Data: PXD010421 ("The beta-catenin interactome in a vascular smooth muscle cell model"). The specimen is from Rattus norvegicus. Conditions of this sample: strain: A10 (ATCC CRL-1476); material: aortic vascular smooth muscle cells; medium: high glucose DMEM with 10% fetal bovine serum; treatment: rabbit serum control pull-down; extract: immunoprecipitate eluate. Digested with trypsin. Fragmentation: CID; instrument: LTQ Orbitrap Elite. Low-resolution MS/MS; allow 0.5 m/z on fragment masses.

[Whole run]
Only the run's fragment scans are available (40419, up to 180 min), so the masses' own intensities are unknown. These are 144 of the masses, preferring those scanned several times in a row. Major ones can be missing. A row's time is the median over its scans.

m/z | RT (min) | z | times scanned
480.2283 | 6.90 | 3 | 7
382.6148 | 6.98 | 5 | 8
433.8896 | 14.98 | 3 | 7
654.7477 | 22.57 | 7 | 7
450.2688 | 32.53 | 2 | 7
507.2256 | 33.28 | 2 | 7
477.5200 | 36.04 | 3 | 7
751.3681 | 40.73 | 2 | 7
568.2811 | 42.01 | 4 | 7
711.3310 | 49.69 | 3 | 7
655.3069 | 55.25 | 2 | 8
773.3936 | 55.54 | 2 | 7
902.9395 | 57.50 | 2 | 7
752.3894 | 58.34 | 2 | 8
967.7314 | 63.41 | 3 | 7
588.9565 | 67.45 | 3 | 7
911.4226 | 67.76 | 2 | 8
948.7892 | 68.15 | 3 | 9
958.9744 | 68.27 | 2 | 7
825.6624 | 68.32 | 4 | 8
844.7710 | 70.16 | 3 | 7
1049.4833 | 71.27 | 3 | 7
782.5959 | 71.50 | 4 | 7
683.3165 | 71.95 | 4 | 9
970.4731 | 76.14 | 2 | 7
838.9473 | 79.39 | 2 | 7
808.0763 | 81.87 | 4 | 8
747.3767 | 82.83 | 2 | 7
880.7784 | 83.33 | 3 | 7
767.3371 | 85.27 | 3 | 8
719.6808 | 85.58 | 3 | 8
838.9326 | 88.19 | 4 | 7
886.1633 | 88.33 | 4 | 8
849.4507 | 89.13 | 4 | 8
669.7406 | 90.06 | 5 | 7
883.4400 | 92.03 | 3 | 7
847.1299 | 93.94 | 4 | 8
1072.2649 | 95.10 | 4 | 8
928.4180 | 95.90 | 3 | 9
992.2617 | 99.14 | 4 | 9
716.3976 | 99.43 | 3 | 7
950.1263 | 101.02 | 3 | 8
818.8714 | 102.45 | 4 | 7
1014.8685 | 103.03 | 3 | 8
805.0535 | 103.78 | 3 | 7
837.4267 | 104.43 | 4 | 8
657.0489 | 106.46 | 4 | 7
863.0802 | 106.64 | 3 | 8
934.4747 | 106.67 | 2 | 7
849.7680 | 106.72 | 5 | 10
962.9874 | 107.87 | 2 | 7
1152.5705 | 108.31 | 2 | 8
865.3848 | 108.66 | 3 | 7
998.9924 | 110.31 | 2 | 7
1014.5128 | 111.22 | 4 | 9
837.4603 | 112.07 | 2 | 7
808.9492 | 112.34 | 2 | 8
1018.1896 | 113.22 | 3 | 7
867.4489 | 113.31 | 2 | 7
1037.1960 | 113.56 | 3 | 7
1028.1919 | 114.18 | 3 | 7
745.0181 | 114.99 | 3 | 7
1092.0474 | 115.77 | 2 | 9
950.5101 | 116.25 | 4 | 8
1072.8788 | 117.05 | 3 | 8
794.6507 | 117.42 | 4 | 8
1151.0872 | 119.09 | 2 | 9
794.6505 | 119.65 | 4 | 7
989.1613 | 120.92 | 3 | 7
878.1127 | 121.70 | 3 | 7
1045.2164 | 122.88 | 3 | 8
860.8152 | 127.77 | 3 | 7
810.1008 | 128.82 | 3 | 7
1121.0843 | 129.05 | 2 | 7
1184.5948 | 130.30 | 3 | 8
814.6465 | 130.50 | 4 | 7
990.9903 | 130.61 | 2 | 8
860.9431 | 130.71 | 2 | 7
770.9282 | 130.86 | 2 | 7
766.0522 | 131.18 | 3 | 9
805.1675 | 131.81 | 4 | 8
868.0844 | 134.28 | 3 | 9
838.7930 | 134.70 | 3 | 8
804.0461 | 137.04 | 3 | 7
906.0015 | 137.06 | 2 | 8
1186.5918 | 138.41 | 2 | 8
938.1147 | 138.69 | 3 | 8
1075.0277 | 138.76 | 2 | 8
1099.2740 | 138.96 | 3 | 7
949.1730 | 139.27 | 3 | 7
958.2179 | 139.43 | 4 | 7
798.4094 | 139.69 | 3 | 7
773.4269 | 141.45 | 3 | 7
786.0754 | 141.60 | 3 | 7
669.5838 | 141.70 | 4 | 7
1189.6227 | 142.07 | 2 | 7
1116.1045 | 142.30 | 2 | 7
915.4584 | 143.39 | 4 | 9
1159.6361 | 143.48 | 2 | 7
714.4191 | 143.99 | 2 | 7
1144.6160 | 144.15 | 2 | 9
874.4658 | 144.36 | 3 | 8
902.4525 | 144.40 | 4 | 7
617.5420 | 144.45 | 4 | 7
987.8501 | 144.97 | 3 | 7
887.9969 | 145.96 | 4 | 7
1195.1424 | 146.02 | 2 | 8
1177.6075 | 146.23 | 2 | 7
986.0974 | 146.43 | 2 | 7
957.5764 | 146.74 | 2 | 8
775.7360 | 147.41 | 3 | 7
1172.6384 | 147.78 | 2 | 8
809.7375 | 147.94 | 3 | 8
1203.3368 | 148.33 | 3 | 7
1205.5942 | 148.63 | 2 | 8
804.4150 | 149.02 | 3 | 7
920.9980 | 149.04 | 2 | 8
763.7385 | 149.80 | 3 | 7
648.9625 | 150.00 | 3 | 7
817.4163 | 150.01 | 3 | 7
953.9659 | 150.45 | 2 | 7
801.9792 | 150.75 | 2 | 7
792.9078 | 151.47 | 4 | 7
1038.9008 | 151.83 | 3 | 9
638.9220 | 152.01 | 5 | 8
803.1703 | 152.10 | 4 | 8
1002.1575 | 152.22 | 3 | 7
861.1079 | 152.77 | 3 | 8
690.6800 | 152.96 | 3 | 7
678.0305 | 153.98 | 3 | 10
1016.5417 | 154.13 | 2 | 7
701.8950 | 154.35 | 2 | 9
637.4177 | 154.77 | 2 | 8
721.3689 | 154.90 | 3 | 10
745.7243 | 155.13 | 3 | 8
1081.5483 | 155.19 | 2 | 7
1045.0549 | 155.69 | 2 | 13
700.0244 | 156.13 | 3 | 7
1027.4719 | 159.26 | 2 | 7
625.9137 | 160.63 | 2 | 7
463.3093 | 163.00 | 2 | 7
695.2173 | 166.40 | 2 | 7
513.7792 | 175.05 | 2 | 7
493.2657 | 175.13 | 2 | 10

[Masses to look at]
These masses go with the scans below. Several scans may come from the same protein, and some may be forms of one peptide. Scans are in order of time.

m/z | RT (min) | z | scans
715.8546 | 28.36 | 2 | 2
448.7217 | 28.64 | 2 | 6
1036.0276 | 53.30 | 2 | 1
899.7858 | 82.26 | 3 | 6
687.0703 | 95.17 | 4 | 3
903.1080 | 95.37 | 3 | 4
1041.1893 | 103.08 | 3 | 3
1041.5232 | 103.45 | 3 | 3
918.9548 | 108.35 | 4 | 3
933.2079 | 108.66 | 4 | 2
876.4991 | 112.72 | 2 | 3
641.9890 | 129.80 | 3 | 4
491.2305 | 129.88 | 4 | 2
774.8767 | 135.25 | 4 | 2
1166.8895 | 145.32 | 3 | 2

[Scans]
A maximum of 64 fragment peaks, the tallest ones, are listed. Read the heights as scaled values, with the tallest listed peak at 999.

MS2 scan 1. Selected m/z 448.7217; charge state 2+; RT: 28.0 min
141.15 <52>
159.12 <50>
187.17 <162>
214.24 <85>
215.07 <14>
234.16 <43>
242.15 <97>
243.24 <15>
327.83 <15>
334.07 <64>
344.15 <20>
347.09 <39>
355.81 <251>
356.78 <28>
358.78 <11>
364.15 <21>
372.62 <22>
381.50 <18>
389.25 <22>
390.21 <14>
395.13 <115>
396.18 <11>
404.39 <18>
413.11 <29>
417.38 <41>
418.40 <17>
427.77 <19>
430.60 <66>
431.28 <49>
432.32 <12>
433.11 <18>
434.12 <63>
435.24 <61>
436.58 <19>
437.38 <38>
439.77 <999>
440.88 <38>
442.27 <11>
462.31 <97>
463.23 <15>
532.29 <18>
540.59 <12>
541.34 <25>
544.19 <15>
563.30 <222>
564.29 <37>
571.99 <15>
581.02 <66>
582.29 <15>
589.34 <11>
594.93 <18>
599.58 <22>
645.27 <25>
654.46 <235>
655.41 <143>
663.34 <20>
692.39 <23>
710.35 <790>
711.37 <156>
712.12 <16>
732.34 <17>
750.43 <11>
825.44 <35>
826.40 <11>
Suggested sequence: ADFESLSK, 99%
Source protein: Collagen type XII alpha 1 chain (Col12a1, A0A0G2KAJ7)
Ion assignments:
  439.77 parent-H2O++
  710.35 y6
  355.81 y6++
  563.30 y5
  187.17 b2
  711.37 y6 M+1
  334.07 b3
  434.12 y4
  159.12 a2
  234.16 y2
  347.09 y3
  564.29 y5 M+1
  825.44 y7
  645.27 b6-H2O
  692.39 y6-H2O
  663.34 b6
  826.40 y7 M+1

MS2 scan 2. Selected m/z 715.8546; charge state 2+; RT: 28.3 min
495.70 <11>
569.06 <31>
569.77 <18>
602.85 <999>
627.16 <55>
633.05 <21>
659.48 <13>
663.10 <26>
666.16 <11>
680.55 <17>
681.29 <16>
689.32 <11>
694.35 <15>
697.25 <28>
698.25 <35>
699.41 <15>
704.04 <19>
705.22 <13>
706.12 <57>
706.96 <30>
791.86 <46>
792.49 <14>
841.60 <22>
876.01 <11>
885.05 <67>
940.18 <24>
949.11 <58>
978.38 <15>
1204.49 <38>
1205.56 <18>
Suggested sequence: LLPEGDDESSAAVK, 60%
Source protein: Nidogen-2 (Nid2, B5DFC9), if the peptide is right
Ion assignments:
  602.85 y12++
  1204.49 y12
  1205.56 y12 M+1

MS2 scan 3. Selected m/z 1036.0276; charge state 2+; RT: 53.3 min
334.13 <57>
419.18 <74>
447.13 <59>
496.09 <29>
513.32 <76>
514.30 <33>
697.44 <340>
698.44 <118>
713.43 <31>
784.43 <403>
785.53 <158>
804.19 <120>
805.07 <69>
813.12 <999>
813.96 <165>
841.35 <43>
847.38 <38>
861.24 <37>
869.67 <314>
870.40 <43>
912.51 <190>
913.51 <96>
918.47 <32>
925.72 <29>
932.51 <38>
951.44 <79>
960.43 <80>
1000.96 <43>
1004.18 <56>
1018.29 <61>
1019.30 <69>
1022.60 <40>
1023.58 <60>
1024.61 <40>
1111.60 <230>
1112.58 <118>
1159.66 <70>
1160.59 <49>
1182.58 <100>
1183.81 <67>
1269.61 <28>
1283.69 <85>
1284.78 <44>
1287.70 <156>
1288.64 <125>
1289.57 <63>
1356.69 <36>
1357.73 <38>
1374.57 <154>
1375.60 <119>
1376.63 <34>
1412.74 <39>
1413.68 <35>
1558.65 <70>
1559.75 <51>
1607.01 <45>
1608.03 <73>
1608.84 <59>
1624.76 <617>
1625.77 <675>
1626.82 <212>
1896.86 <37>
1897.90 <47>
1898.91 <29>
Suggested sequence: VAYIPDETAAQQSPSPQLR, 99%
Source protein: Insulin-like growth factor 2, binding protein 3 (Igf2bp3, A6K0K4)
Ion assignments:
  813.12 y15++
  1625.77 y15 M+1
  1624.76 y15
  784.43 y7
  697.44 y6
  869.67 y16++
  1111.60 y10
  912.51 y8
  785.53 y7 M+1
  1287.70 b12
  1374.57 b13
  1288.64 b12 M+1
  804.19 y15-H2O++
  1375.60 b13 M+1
  1112.58 y10 M+1
  698.44 y6 M+1
  1182.58 y11
  913.51 y8 M+1
  1283.69 y12
  960.43 b9
  513.32 y4
  419.18 a4
  1159.66 b11
  1558.65 b15
  1023.58 y9-NH3
  447.13 b4
  334.13 b3
  1559.75 b15 M+1
  1160.59 b11 M+1
  1897.90 b18 M+1
  1284.78 y12 M+1
  1024.61 y9-NH3 M+1
  1022.60 y9-H2O
  1412.74 y13
  932.51 a9
  1357.73 b13-NH3
  1896.86 b18
  1356.69 b13-H2O
  1413.68 y13 M+1
  514.30 y4 M+1
  1269.61 b12-H2O

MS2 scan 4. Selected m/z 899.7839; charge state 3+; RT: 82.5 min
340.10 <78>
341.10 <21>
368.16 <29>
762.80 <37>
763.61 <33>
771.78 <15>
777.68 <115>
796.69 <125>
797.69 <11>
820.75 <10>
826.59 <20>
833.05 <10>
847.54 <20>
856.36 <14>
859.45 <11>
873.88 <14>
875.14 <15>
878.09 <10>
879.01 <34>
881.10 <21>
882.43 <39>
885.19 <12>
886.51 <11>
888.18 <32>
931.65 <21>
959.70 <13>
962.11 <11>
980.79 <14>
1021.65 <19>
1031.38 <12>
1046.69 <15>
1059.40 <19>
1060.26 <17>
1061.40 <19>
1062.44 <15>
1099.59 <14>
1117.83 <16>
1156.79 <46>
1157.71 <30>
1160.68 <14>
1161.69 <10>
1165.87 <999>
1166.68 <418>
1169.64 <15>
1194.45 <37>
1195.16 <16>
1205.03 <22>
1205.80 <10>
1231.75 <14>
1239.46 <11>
Suggested sequence: [Carbamidomethyl]-YFPDGTVTWQVDGKPLTTGIETSK, 40%
Ion assignments:
  1165.87 y22++
  777.68 y22+++
  340.10 a2
  368.16 b2

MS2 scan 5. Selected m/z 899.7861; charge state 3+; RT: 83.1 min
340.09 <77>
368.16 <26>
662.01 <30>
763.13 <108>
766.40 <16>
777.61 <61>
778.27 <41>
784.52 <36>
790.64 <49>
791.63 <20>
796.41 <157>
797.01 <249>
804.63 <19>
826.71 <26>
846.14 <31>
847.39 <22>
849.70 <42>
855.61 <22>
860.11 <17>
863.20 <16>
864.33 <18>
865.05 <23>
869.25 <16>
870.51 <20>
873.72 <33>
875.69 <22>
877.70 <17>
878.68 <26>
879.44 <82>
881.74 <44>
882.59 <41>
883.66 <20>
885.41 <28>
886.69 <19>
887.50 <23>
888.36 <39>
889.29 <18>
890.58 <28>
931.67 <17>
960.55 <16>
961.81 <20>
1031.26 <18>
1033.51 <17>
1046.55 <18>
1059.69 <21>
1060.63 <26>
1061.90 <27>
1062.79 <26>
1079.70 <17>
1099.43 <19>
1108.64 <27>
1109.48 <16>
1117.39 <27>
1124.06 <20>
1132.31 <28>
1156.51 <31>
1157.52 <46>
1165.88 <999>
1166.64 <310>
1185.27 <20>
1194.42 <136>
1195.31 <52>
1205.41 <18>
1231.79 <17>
Suggested sequence: [Carbamidomethyl]-YFPDGTVTWQVDGKPLTTGIETSK, 25%; or YFPDGTVTWQVD[Carbamidomethyl]GKPLTTGIETSK, 5%
The site of the modification is ambiguous.
Ion assignments, taking the likeliest candidate:
  1165.88 y22++
  340.09 a2
  368.16 b2
  1059.69 y20++

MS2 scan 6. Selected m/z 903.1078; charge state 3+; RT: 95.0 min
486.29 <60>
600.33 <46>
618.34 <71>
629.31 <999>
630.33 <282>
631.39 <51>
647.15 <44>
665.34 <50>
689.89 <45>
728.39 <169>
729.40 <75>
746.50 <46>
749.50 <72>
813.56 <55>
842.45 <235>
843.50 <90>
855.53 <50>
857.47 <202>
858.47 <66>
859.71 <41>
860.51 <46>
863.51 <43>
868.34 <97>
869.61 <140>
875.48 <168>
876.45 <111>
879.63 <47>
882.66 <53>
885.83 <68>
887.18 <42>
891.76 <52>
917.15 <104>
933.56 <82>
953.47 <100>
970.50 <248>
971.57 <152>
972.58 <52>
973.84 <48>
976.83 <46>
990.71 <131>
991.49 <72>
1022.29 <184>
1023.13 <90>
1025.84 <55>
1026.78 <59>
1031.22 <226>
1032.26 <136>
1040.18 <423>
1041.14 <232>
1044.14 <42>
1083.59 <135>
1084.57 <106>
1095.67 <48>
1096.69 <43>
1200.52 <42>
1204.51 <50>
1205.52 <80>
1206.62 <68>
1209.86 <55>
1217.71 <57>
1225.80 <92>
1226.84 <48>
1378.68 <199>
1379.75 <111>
Suggested sequence: EKPYFPIPEDC[Carbamidomethyl]TFIQNVPLEDR, 99%
Source protein: Heterogeneous nuclear ribonucleoprotein U (Hnrnpu, Q6IMY8)
Ion assignments:
  629.31 y5
  1040.18 b17++
  630.33 y5 M+1
  970.50 y8
  842.45 y7
  1031.22 b17-H2O++
  857.47 b7-H2O
  1022.29 y17++
  728.39 y6
  875.48 b7
  971.57 y8 M+1
  869.61 b14++
  1083.59 y9
  990.71 b16++
  876.45 b7 M+1
  917.15 y15++
  953.47 y8-NH3
  868.34 y14++
  1225.80 y20++
  843.50 y7 M+1
  933.56 b15++
  729.40 y6 M+1
  665.34 b5
  1095.67 y18++
  746.50 y12++

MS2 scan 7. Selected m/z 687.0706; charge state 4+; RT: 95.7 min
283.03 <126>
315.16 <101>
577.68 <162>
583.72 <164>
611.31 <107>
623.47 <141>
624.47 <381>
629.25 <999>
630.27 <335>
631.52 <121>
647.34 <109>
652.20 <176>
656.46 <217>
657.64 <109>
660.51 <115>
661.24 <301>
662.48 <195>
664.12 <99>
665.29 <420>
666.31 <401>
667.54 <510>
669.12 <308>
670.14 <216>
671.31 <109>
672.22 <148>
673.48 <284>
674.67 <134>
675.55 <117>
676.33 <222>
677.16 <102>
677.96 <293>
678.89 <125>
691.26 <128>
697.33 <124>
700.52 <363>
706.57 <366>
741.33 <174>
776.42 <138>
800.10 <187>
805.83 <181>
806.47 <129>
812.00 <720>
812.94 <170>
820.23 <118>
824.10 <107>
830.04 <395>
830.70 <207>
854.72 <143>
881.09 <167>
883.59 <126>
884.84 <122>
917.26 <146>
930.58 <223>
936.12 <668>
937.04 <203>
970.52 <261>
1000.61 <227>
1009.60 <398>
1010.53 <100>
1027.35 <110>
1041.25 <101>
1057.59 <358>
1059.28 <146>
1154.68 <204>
Suggested sequence: none found

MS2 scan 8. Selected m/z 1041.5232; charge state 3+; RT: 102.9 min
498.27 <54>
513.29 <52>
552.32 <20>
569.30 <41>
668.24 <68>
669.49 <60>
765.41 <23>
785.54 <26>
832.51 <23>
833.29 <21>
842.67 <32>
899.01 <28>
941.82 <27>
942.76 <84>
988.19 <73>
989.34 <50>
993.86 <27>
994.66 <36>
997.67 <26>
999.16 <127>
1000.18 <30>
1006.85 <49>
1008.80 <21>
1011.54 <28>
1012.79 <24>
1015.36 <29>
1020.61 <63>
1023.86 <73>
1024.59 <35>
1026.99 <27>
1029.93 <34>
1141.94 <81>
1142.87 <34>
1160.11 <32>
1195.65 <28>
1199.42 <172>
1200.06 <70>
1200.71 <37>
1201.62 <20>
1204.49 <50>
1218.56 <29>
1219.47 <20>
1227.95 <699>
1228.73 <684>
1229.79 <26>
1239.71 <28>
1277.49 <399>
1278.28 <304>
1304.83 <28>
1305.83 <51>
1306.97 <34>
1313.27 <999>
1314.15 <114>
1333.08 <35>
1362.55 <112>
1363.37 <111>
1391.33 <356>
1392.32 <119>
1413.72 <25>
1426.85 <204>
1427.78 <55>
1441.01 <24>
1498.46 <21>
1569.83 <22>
Suggested sequence: AAQAGVAVGDWVLSIDGEN[Deamidated]AGSLTHIEAQNK, 45%; or AAQAGVAVGDWVLSIDGENAGSLTHIEAQN[Deamidated]K, 25%; or AAQAGVAVGDWVLSIDGENAGSLTHIEAQ[Deamidated]NK, 15%
The site of the modification is ambiguous.
Source protein: PDZ and LIM domain protein 7 (Pdlim7, Q9Z1Z9)
Ion assignments, taking the likeliest candidate:
  1313.27 y25++
  1227.95 y23++
  1277.49 y24++
  1391.33 y27++
  1426.85 y28++
  1199.42 y22++
  999.16 y19++
  1362.55 y26++
  942.76 y18++
  1141.94 y21++
  668.24 b8
  498.27 b6
  569.30 b7
  785.54 y15++
  1569.83 y15
  552.32 b7-NH3

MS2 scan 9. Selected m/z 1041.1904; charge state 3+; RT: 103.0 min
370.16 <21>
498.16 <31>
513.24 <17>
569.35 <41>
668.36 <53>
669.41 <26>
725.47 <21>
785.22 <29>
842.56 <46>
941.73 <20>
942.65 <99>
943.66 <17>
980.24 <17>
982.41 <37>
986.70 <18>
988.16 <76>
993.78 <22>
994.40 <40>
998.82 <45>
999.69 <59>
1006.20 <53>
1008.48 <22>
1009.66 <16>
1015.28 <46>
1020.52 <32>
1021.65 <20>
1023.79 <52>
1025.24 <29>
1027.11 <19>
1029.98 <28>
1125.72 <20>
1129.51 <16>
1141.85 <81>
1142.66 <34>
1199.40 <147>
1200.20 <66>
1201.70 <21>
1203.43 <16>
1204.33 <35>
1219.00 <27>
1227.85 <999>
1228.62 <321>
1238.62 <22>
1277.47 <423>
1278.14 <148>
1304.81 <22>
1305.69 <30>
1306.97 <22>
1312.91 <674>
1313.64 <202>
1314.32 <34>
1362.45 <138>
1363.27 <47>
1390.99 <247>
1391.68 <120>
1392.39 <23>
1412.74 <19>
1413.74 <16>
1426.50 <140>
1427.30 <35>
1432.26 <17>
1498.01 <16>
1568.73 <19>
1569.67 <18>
Suggested sequence: AAQAGVAVGDWVLSIDGENAGSLTHIEAQNK, 90%
Source protein: PDZ and LIM domain protein 7 (Pdlim7, Q9Z1Z9)
Ion assignments:
  1227.85 y23++
  1312.91 y25++
  1277.47 y24++
  1390.99 y27++
  1199.40 y22++
  1426.50 y28++
  1362.45 y26++
  942.65 y18++
  1141.85 y21++
  668.36 b8
  842.56 y16++
  569.35 b7
  498.16 b6
  785.22 y15++
  669.41 b8 M+1
  1008.48 b11-H2O
  1238.62 b13
  1201.70 b25-H2O++
  725.47 b9
  1125.72 b12
  1568.73 y15
  1569.67 y15 M+1
  1009.66 b11-H2O M+1

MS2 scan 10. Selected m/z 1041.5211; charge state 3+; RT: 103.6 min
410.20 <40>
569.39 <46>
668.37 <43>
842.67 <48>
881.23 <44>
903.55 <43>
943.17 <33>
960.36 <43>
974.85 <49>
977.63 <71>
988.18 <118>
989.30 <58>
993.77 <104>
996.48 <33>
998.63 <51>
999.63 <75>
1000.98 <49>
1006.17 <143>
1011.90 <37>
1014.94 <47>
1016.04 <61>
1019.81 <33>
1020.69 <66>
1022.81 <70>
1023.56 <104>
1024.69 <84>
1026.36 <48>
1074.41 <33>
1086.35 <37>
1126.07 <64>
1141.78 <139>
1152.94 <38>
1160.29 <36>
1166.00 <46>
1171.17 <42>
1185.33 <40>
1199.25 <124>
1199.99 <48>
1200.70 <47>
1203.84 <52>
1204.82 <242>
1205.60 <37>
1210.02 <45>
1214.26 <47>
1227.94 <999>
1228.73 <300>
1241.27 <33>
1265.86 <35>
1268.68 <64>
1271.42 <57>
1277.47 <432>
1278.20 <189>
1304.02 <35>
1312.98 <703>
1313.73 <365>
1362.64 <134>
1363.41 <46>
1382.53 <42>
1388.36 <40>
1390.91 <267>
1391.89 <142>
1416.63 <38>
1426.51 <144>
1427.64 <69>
Against scan 9, the neutral mass is about 0.99 Da heavier. The peaks in common include scan 9's b7, b8, y23++, y24++, y25++, y26++, y27++ and y28++.
Suggested sequence: AAQAGVAVGDWVLSIDGEN[Deamidated]AGSLTHIEAQNK, 65%; or AAQAGVAVGDWVLSIDGENAGSLTHIEAQNK at M+1, 10%
Source protein: PDZ and LIM domain protein 7 (Pdlim7, Q9Z1Z9), if the peptide is right
Ion assignments, taking the likeliest candidate:
  1227.94 y23++
  1312.98 y25++
  1277.47 y24++
  1390.91 y27++
  1426.51 y28++
  1362.64 y26++
  999.63 y19++
  1268.68 y12
  569.39 b7
  668.37 b8
  943.17 y18++

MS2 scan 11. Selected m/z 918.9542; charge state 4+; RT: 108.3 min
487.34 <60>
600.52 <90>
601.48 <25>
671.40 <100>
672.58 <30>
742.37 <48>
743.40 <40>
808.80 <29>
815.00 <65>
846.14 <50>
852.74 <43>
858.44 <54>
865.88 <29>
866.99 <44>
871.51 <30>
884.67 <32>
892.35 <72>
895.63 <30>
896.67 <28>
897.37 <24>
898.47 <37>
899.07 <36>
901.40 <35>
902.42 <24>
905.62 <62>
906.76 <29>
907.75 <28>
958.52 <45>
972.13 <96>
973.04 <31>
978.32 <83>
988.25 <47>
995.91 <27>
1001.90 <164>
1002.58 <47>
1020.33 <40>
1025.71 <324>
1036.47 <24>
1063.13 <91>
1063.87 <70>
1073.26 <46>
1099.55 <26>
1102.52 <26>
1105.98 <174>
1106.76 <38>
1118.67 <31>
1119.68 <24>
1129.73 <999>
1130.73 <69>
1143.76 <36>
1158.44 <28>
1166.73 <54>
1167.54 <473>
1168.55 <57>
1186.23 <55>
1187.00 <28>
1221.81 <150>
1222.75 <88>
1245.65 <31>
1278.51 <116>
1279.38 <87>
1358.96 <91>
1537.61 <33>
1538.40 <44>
Suggested sequence: LADDVDLEQVANETHGHVGADLAALC[Carbamidomethyl]SEAALQAIR, 90%
Source protein: Transitional endoplasmic reticulum ATPase (Vcp, P46462)
Ion assignments:
  1105.98 b32+++
  1001.90 b29+++
  1221.81 b24++
  1278.51 b25++
  671.40 y6
  1063.13 b31+++
  600.52 y5
  487.34 y4
  1186.23 b23++
  958.52 y9
  1118.67 y10
  672.58 y6 M+1
  601.48 y5 M+1
  1119.68 y10 M+1

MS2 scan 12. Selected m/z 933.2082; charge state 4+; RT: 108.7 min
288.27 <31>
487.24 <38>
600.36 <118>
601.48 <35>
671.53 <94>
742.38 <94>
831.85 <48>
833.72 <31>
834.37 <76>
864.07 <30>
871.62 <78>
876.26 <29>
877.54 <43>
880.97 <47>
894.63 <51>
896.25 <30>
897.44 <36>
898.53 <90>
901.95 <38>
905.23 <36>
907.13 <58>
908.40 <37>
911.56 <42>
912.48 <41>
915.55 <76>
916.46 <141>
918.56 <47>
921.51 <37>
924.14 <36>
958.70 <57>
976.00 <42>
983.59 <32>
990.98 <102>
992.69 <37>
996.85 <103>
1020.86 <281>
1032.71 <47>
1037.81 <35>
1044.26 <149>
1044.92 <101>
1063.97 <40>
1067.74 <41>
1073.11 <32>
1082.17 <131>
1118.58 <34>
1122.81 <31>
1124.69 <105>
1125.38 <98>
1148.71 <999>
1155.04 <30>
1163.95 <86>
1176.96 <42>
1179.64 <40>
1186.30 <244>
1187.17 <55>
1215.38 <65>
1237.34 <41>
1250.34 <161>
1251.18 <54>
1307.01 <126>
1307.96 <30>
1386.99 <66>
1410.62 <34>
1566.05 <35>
Suggested sequence: no reliable match

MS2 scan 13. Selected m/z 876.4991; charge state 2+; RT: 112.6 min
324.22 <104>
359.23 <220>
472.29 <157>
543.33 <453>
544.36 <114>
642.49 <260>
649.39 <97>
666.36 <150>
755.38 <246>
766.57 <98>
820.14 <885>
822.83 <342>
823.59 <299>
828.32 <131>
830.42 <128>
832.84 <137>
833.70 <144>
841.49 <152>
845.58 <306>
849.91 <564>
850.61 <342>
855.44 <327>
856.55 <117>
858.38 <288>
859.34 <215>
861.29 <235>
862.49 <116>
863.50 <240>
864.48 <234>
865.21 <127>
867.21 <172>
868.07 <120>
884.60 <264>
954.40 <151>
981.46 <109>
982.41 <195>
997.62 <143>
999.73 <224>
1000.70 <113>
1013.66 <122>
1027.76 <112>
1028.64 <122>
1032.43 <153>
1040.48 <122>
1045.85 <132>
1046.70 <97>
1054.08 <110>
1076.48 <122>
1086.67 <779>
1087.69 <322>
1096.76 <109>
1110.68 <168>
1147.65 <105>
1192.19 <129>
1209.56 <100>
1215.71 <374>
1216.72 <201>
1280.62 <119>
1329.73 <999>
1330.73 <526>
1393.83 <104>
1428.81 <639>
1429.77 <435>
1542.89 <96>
Suggested sequence: LPIVNESDELVAIIAR, 99%
Source protein: Inosine-5'-monophosphate dehydrogenase 2 (Impdh2, E9PU28)
Ion assignments:
  1329.73 y12
  820.14 y15++
  1086.67 y10
  1428.81 y13
  1330.73 y12 M+1
  543.33 y5
  1429.77 y13 M+1
  1215.71 y11
  1087.69 y10 M+1
  884.60 y8
  642.49 y6
  999.73 y9
  359.23 y3
  1216.72 y11 M+1
  1110.68 b10
  472.29 y4
  666.36 b6
  997.62 b9
  1280.62 b12
  544.36 y5 M+1
  1000.70 y9 M+1
  1393.83 b13
  324.22 b3
  1209.56 b11
  649.39 b6-NH3

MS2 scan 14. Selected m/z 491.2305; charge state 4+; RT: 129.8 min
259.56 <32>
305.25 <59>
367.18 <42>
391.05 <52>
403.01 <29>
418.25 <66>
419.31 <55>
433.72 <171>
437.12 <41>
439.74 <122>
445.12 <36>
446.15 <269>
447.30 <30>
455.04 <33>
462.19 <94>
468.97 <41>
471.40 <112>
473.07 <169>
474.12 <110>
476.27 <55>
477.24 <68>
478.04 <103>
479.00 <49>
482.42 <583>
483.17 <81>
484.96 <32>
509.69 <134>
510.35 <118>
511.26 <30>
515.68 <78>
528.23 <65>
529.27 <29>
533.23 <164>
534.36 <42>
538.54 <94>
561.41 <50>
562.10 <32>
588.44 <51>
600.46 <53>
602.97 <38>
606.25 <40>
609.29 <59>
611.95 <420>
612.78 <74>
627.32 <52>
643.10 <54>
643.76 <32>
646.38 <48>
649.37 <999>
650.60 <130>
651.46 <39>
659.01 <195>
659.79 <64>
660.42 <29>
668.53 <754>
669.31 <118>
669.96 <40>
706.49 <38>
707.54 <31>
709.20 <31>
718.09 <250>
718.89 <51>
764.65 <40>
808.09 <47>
Suggested sequence: QAAPC[Carbamidomethyl]VLFFDELDSIAK with a calcium ion in place of two protons (+37.947 Da); the site is not settled, 40%
Source protein: Transitional endoplasmic reticulum ATPase (Vcp, P46462), if the peptide is right
Ion assignments:
  668.53 y11++
  611.95 y10++
  718.09 y12++
  659.01 b11++
  533.23 y5
  510.35 b5-H2O
  538.54 y9++
  418.25 y4
  528.23 b5
  627.32 b6
  646.38 y6
  534.36 y5 M+1
  529.27 b5 M+1

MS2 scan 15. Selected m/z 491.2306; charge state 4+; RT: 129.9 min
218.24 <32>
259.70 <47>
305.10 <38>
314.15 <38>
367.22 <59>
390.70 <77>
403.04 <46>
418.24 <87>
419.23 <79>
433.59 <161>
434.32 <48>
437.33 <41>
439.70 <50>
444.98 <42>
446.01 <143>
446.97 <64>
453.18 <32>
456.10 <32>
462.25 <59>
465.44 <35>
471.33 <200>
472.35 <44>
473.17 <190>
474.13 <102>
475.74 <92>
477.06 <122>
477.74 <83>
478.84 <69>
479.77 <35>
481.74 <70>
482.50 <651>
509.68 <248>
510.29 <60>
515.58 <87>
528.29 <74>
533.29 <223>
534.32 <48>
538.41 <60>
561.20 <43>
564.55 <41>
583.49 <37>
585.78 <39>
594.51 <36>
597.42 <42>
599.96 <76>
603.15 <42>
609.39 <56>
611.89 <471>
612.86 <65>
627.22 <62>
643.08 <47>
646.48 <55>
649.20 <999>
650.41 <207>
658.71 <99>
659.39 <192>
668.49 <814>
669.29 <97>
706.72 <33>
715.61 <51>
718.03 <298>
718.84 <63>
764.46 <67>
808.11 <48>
Suggested sequence: QAAPC[Carbamidomethyl]VLFFDELDSIAK with a calcium ion in place of two protons (+37.947 Da) (unlocalised), 90%
Source protein: Transitional endoplasmic reticulum ATPase (Vcp, P46462)
Ion assignments:
  668.49 y11++
  611.89 y10++
  718.03 y12++
  533.29 y5
  658.71 b11++
  418.24 y4
  528.29 b5
  627.22 b6
  646.48 y6
  534.32 y5 M+1
  218.24 y2

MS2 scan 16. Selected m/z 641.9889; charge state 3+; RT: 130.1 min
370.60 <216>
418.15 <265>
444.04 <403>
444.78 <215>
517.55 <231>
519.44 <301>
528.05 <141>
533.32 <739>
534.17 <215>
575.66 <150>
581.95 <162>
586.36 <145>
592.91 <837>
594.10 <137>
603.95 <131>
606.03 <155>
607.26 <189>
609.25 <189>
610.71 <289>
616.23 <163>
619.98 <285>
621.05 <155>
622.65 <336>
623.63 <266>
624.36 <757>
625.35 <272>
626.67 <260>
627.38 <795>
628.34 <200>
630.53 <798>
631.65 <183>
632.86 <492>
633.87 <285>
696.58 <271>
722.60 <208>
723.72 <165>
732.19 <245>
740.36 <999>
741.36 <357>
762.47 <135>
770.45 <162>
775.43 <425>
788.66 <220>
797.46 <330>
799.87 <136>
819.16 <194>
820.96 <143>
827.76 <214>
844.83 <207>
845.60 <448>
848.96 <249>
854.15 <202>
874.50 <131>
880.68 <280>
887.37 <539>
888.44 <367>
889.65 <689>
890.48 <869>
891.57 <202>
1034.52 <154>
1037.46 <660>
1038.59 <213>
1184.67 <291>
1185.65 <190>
Relative to scan 15, the neutral mass is about 37.95 Da lighter. Recurring here: scan 15's b6, y4 and y5. Shifted by that mass, divided by the ion's charge: that scan's y10++ to 592.91.
Suggested sequence: QAAPC[Carbamidomethyl]VLFFDELDSIAK, 99%
Source protein: Transitional endoplasmic reticulum ATPase (Vcp, P46462)
Ion assignments:
  740.36 b7
  890.48 y8
  592.91 y10++
  627.38 b6
  533.32 y5
  889.65 b16++
  1037.46 y9
  887.37 b8
  775.43 y7
  444.04 b8++
  888.44 b8 M+1
  741.36 b7 M+1
  797.46 b14++
  519.44 y9++
  1184.67 y10
  696.58 b12++
  418.15 y4
  534.17 y5 M+1
  827.76 y14++
  1038.59 y9 M+1
  891.57 y8 M+1
  854.15 b15++ or y15-H2O++
  1185.65 y10 M+1
  1034.52 b9

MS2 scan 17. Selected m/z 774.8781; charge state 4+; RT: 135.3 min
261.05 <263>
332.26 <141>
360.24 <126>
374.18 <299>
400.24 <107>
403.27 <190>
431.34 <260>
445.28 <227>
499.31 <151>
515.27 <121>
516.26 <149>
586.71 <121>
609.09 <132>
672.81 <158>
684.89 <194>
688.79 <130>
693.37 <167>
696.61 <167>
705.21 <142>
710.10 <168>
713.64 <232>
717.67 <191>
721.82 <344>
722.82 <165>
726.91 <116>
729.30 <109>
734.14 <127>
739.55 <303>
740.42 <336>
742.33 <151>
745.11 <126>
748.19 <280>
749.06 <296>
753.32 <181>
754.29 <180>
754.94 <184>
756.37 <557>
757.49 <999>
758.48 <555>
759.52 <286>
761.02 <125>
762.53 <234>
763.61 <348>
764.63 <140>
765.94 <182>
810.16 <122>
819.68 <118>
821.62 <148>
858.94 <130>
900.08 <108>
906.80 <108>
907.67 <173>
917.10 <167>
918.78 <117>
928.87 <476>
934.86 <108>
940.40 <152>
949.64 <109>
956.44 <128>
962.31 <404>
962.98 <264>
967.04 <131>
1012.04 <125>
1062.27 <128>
Suggested sequence: unidentified

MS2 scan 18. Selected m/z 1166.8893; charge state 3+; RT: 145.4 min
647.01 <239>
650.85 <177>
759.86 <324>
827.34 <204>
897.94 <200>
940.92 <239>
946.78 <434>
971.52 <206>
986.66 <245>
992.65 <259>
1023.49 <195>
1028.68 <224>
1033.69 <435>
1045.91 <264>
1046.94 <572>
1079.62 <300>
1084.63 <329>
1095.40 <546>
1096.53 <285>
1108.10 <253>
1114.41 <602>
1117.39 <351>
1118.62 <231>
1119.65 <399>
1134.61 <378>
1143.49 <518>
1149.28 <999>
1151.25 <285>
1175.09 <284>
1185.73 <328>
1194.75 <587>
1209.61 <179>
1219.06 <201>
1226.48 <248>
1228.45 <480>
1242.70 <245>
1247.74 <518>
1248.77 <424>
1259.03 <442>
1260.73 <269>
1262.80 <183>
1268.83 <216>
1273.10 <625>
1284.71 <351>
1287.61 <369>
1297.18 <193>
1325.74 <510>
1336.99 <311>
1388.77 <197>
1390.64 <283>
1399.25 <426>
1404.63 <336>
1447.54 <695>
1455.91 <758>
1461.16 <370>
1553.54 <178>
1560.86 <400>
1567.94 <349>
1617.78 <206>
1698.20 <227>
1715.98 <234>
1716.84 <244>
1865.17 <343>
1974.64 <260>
Suggested sequence: IEDNLITFVC[Carbamidomethyl]ETATSSC[Carbamidomethyl]PLVYLDGYTSPGFK at M+1, 60%
Source protein: Collagen type XII alpha 1 chain (Col12a1, A0A0G2KAJ7), if the peptide is right
Ion assignments:
  1247.74 y11
  1248.77 y11 M+1
  1084.63 y10
  1028.68 b9-NH3
  971.52 y9 or b17++

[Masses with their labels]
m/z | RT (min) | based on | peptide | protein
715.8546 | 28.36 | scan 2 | LLPEGDDESSAAVK (uncertain) | Nid2, if the peptide is right
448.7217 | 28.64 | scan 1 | ADFESLSK | Col12a1
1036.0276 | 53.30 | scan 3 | VAYIPDETAAQQSPSPQLR | Igf2bp3
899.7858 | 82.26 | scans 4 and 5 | [Carbamidomethyl]-YFPDGTVTWQVDGKPLTTGIETSK (only a guess) | -
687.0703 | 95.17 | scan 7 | unknown | -
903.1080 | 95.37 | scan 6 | EKPYFPIPEDC[Carbamidomethyl]TFIQNVPLEDR | Hnrnpu
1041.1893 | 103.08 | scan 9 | AAQAGVAVGDWVLSIDGENAGSLTHIEAQNK | Pdlim7
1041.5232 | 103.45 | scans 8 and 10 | AAQAGVAVGDWVLSIDGEN[Deamidated]AGSLTHIEAQNK (uncertain) | Pdlim7, if the peptide is right
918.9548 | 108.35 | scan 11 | LADDVDLEQVANETHGHVGADLAALC[Carbamidomethyl]SEAALQAIR | Vcp
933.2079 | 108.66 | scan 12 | unknown | -
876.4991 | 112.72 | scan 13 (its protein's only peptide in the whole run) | LPIVNESDELVAIIAR | Impdh2 (rests on one peptide)
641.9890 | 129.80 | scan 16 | QAAPC[Carbamidomethyl]VLFFDELDSIAK | Vcp
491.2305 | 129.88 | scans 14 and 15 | QAAPC[Carbamidomethyl]VLFFDELDSIAK, carrying a calcium ion in place of two protons (+37.947 Da) at an undetermined site | Vcp
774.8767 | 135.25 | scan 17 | unknown | -
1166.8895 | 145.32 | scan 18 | IEDNLITFVC[Carbamidomethyl]ETATSSC[Carbamidomethyl]PLVYLDGYTSPGFK at M+1 (uncertain) | Col12a1, if the peptide is right

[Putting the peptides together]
- Scans 11, 15 and 16: 2 peptides of Transitional endoplasmic reticulum ATPase (Vcp, P46462). These scans cover residues 390-424 and 568-584 of its 806 residues. Scan 14 may belong here too.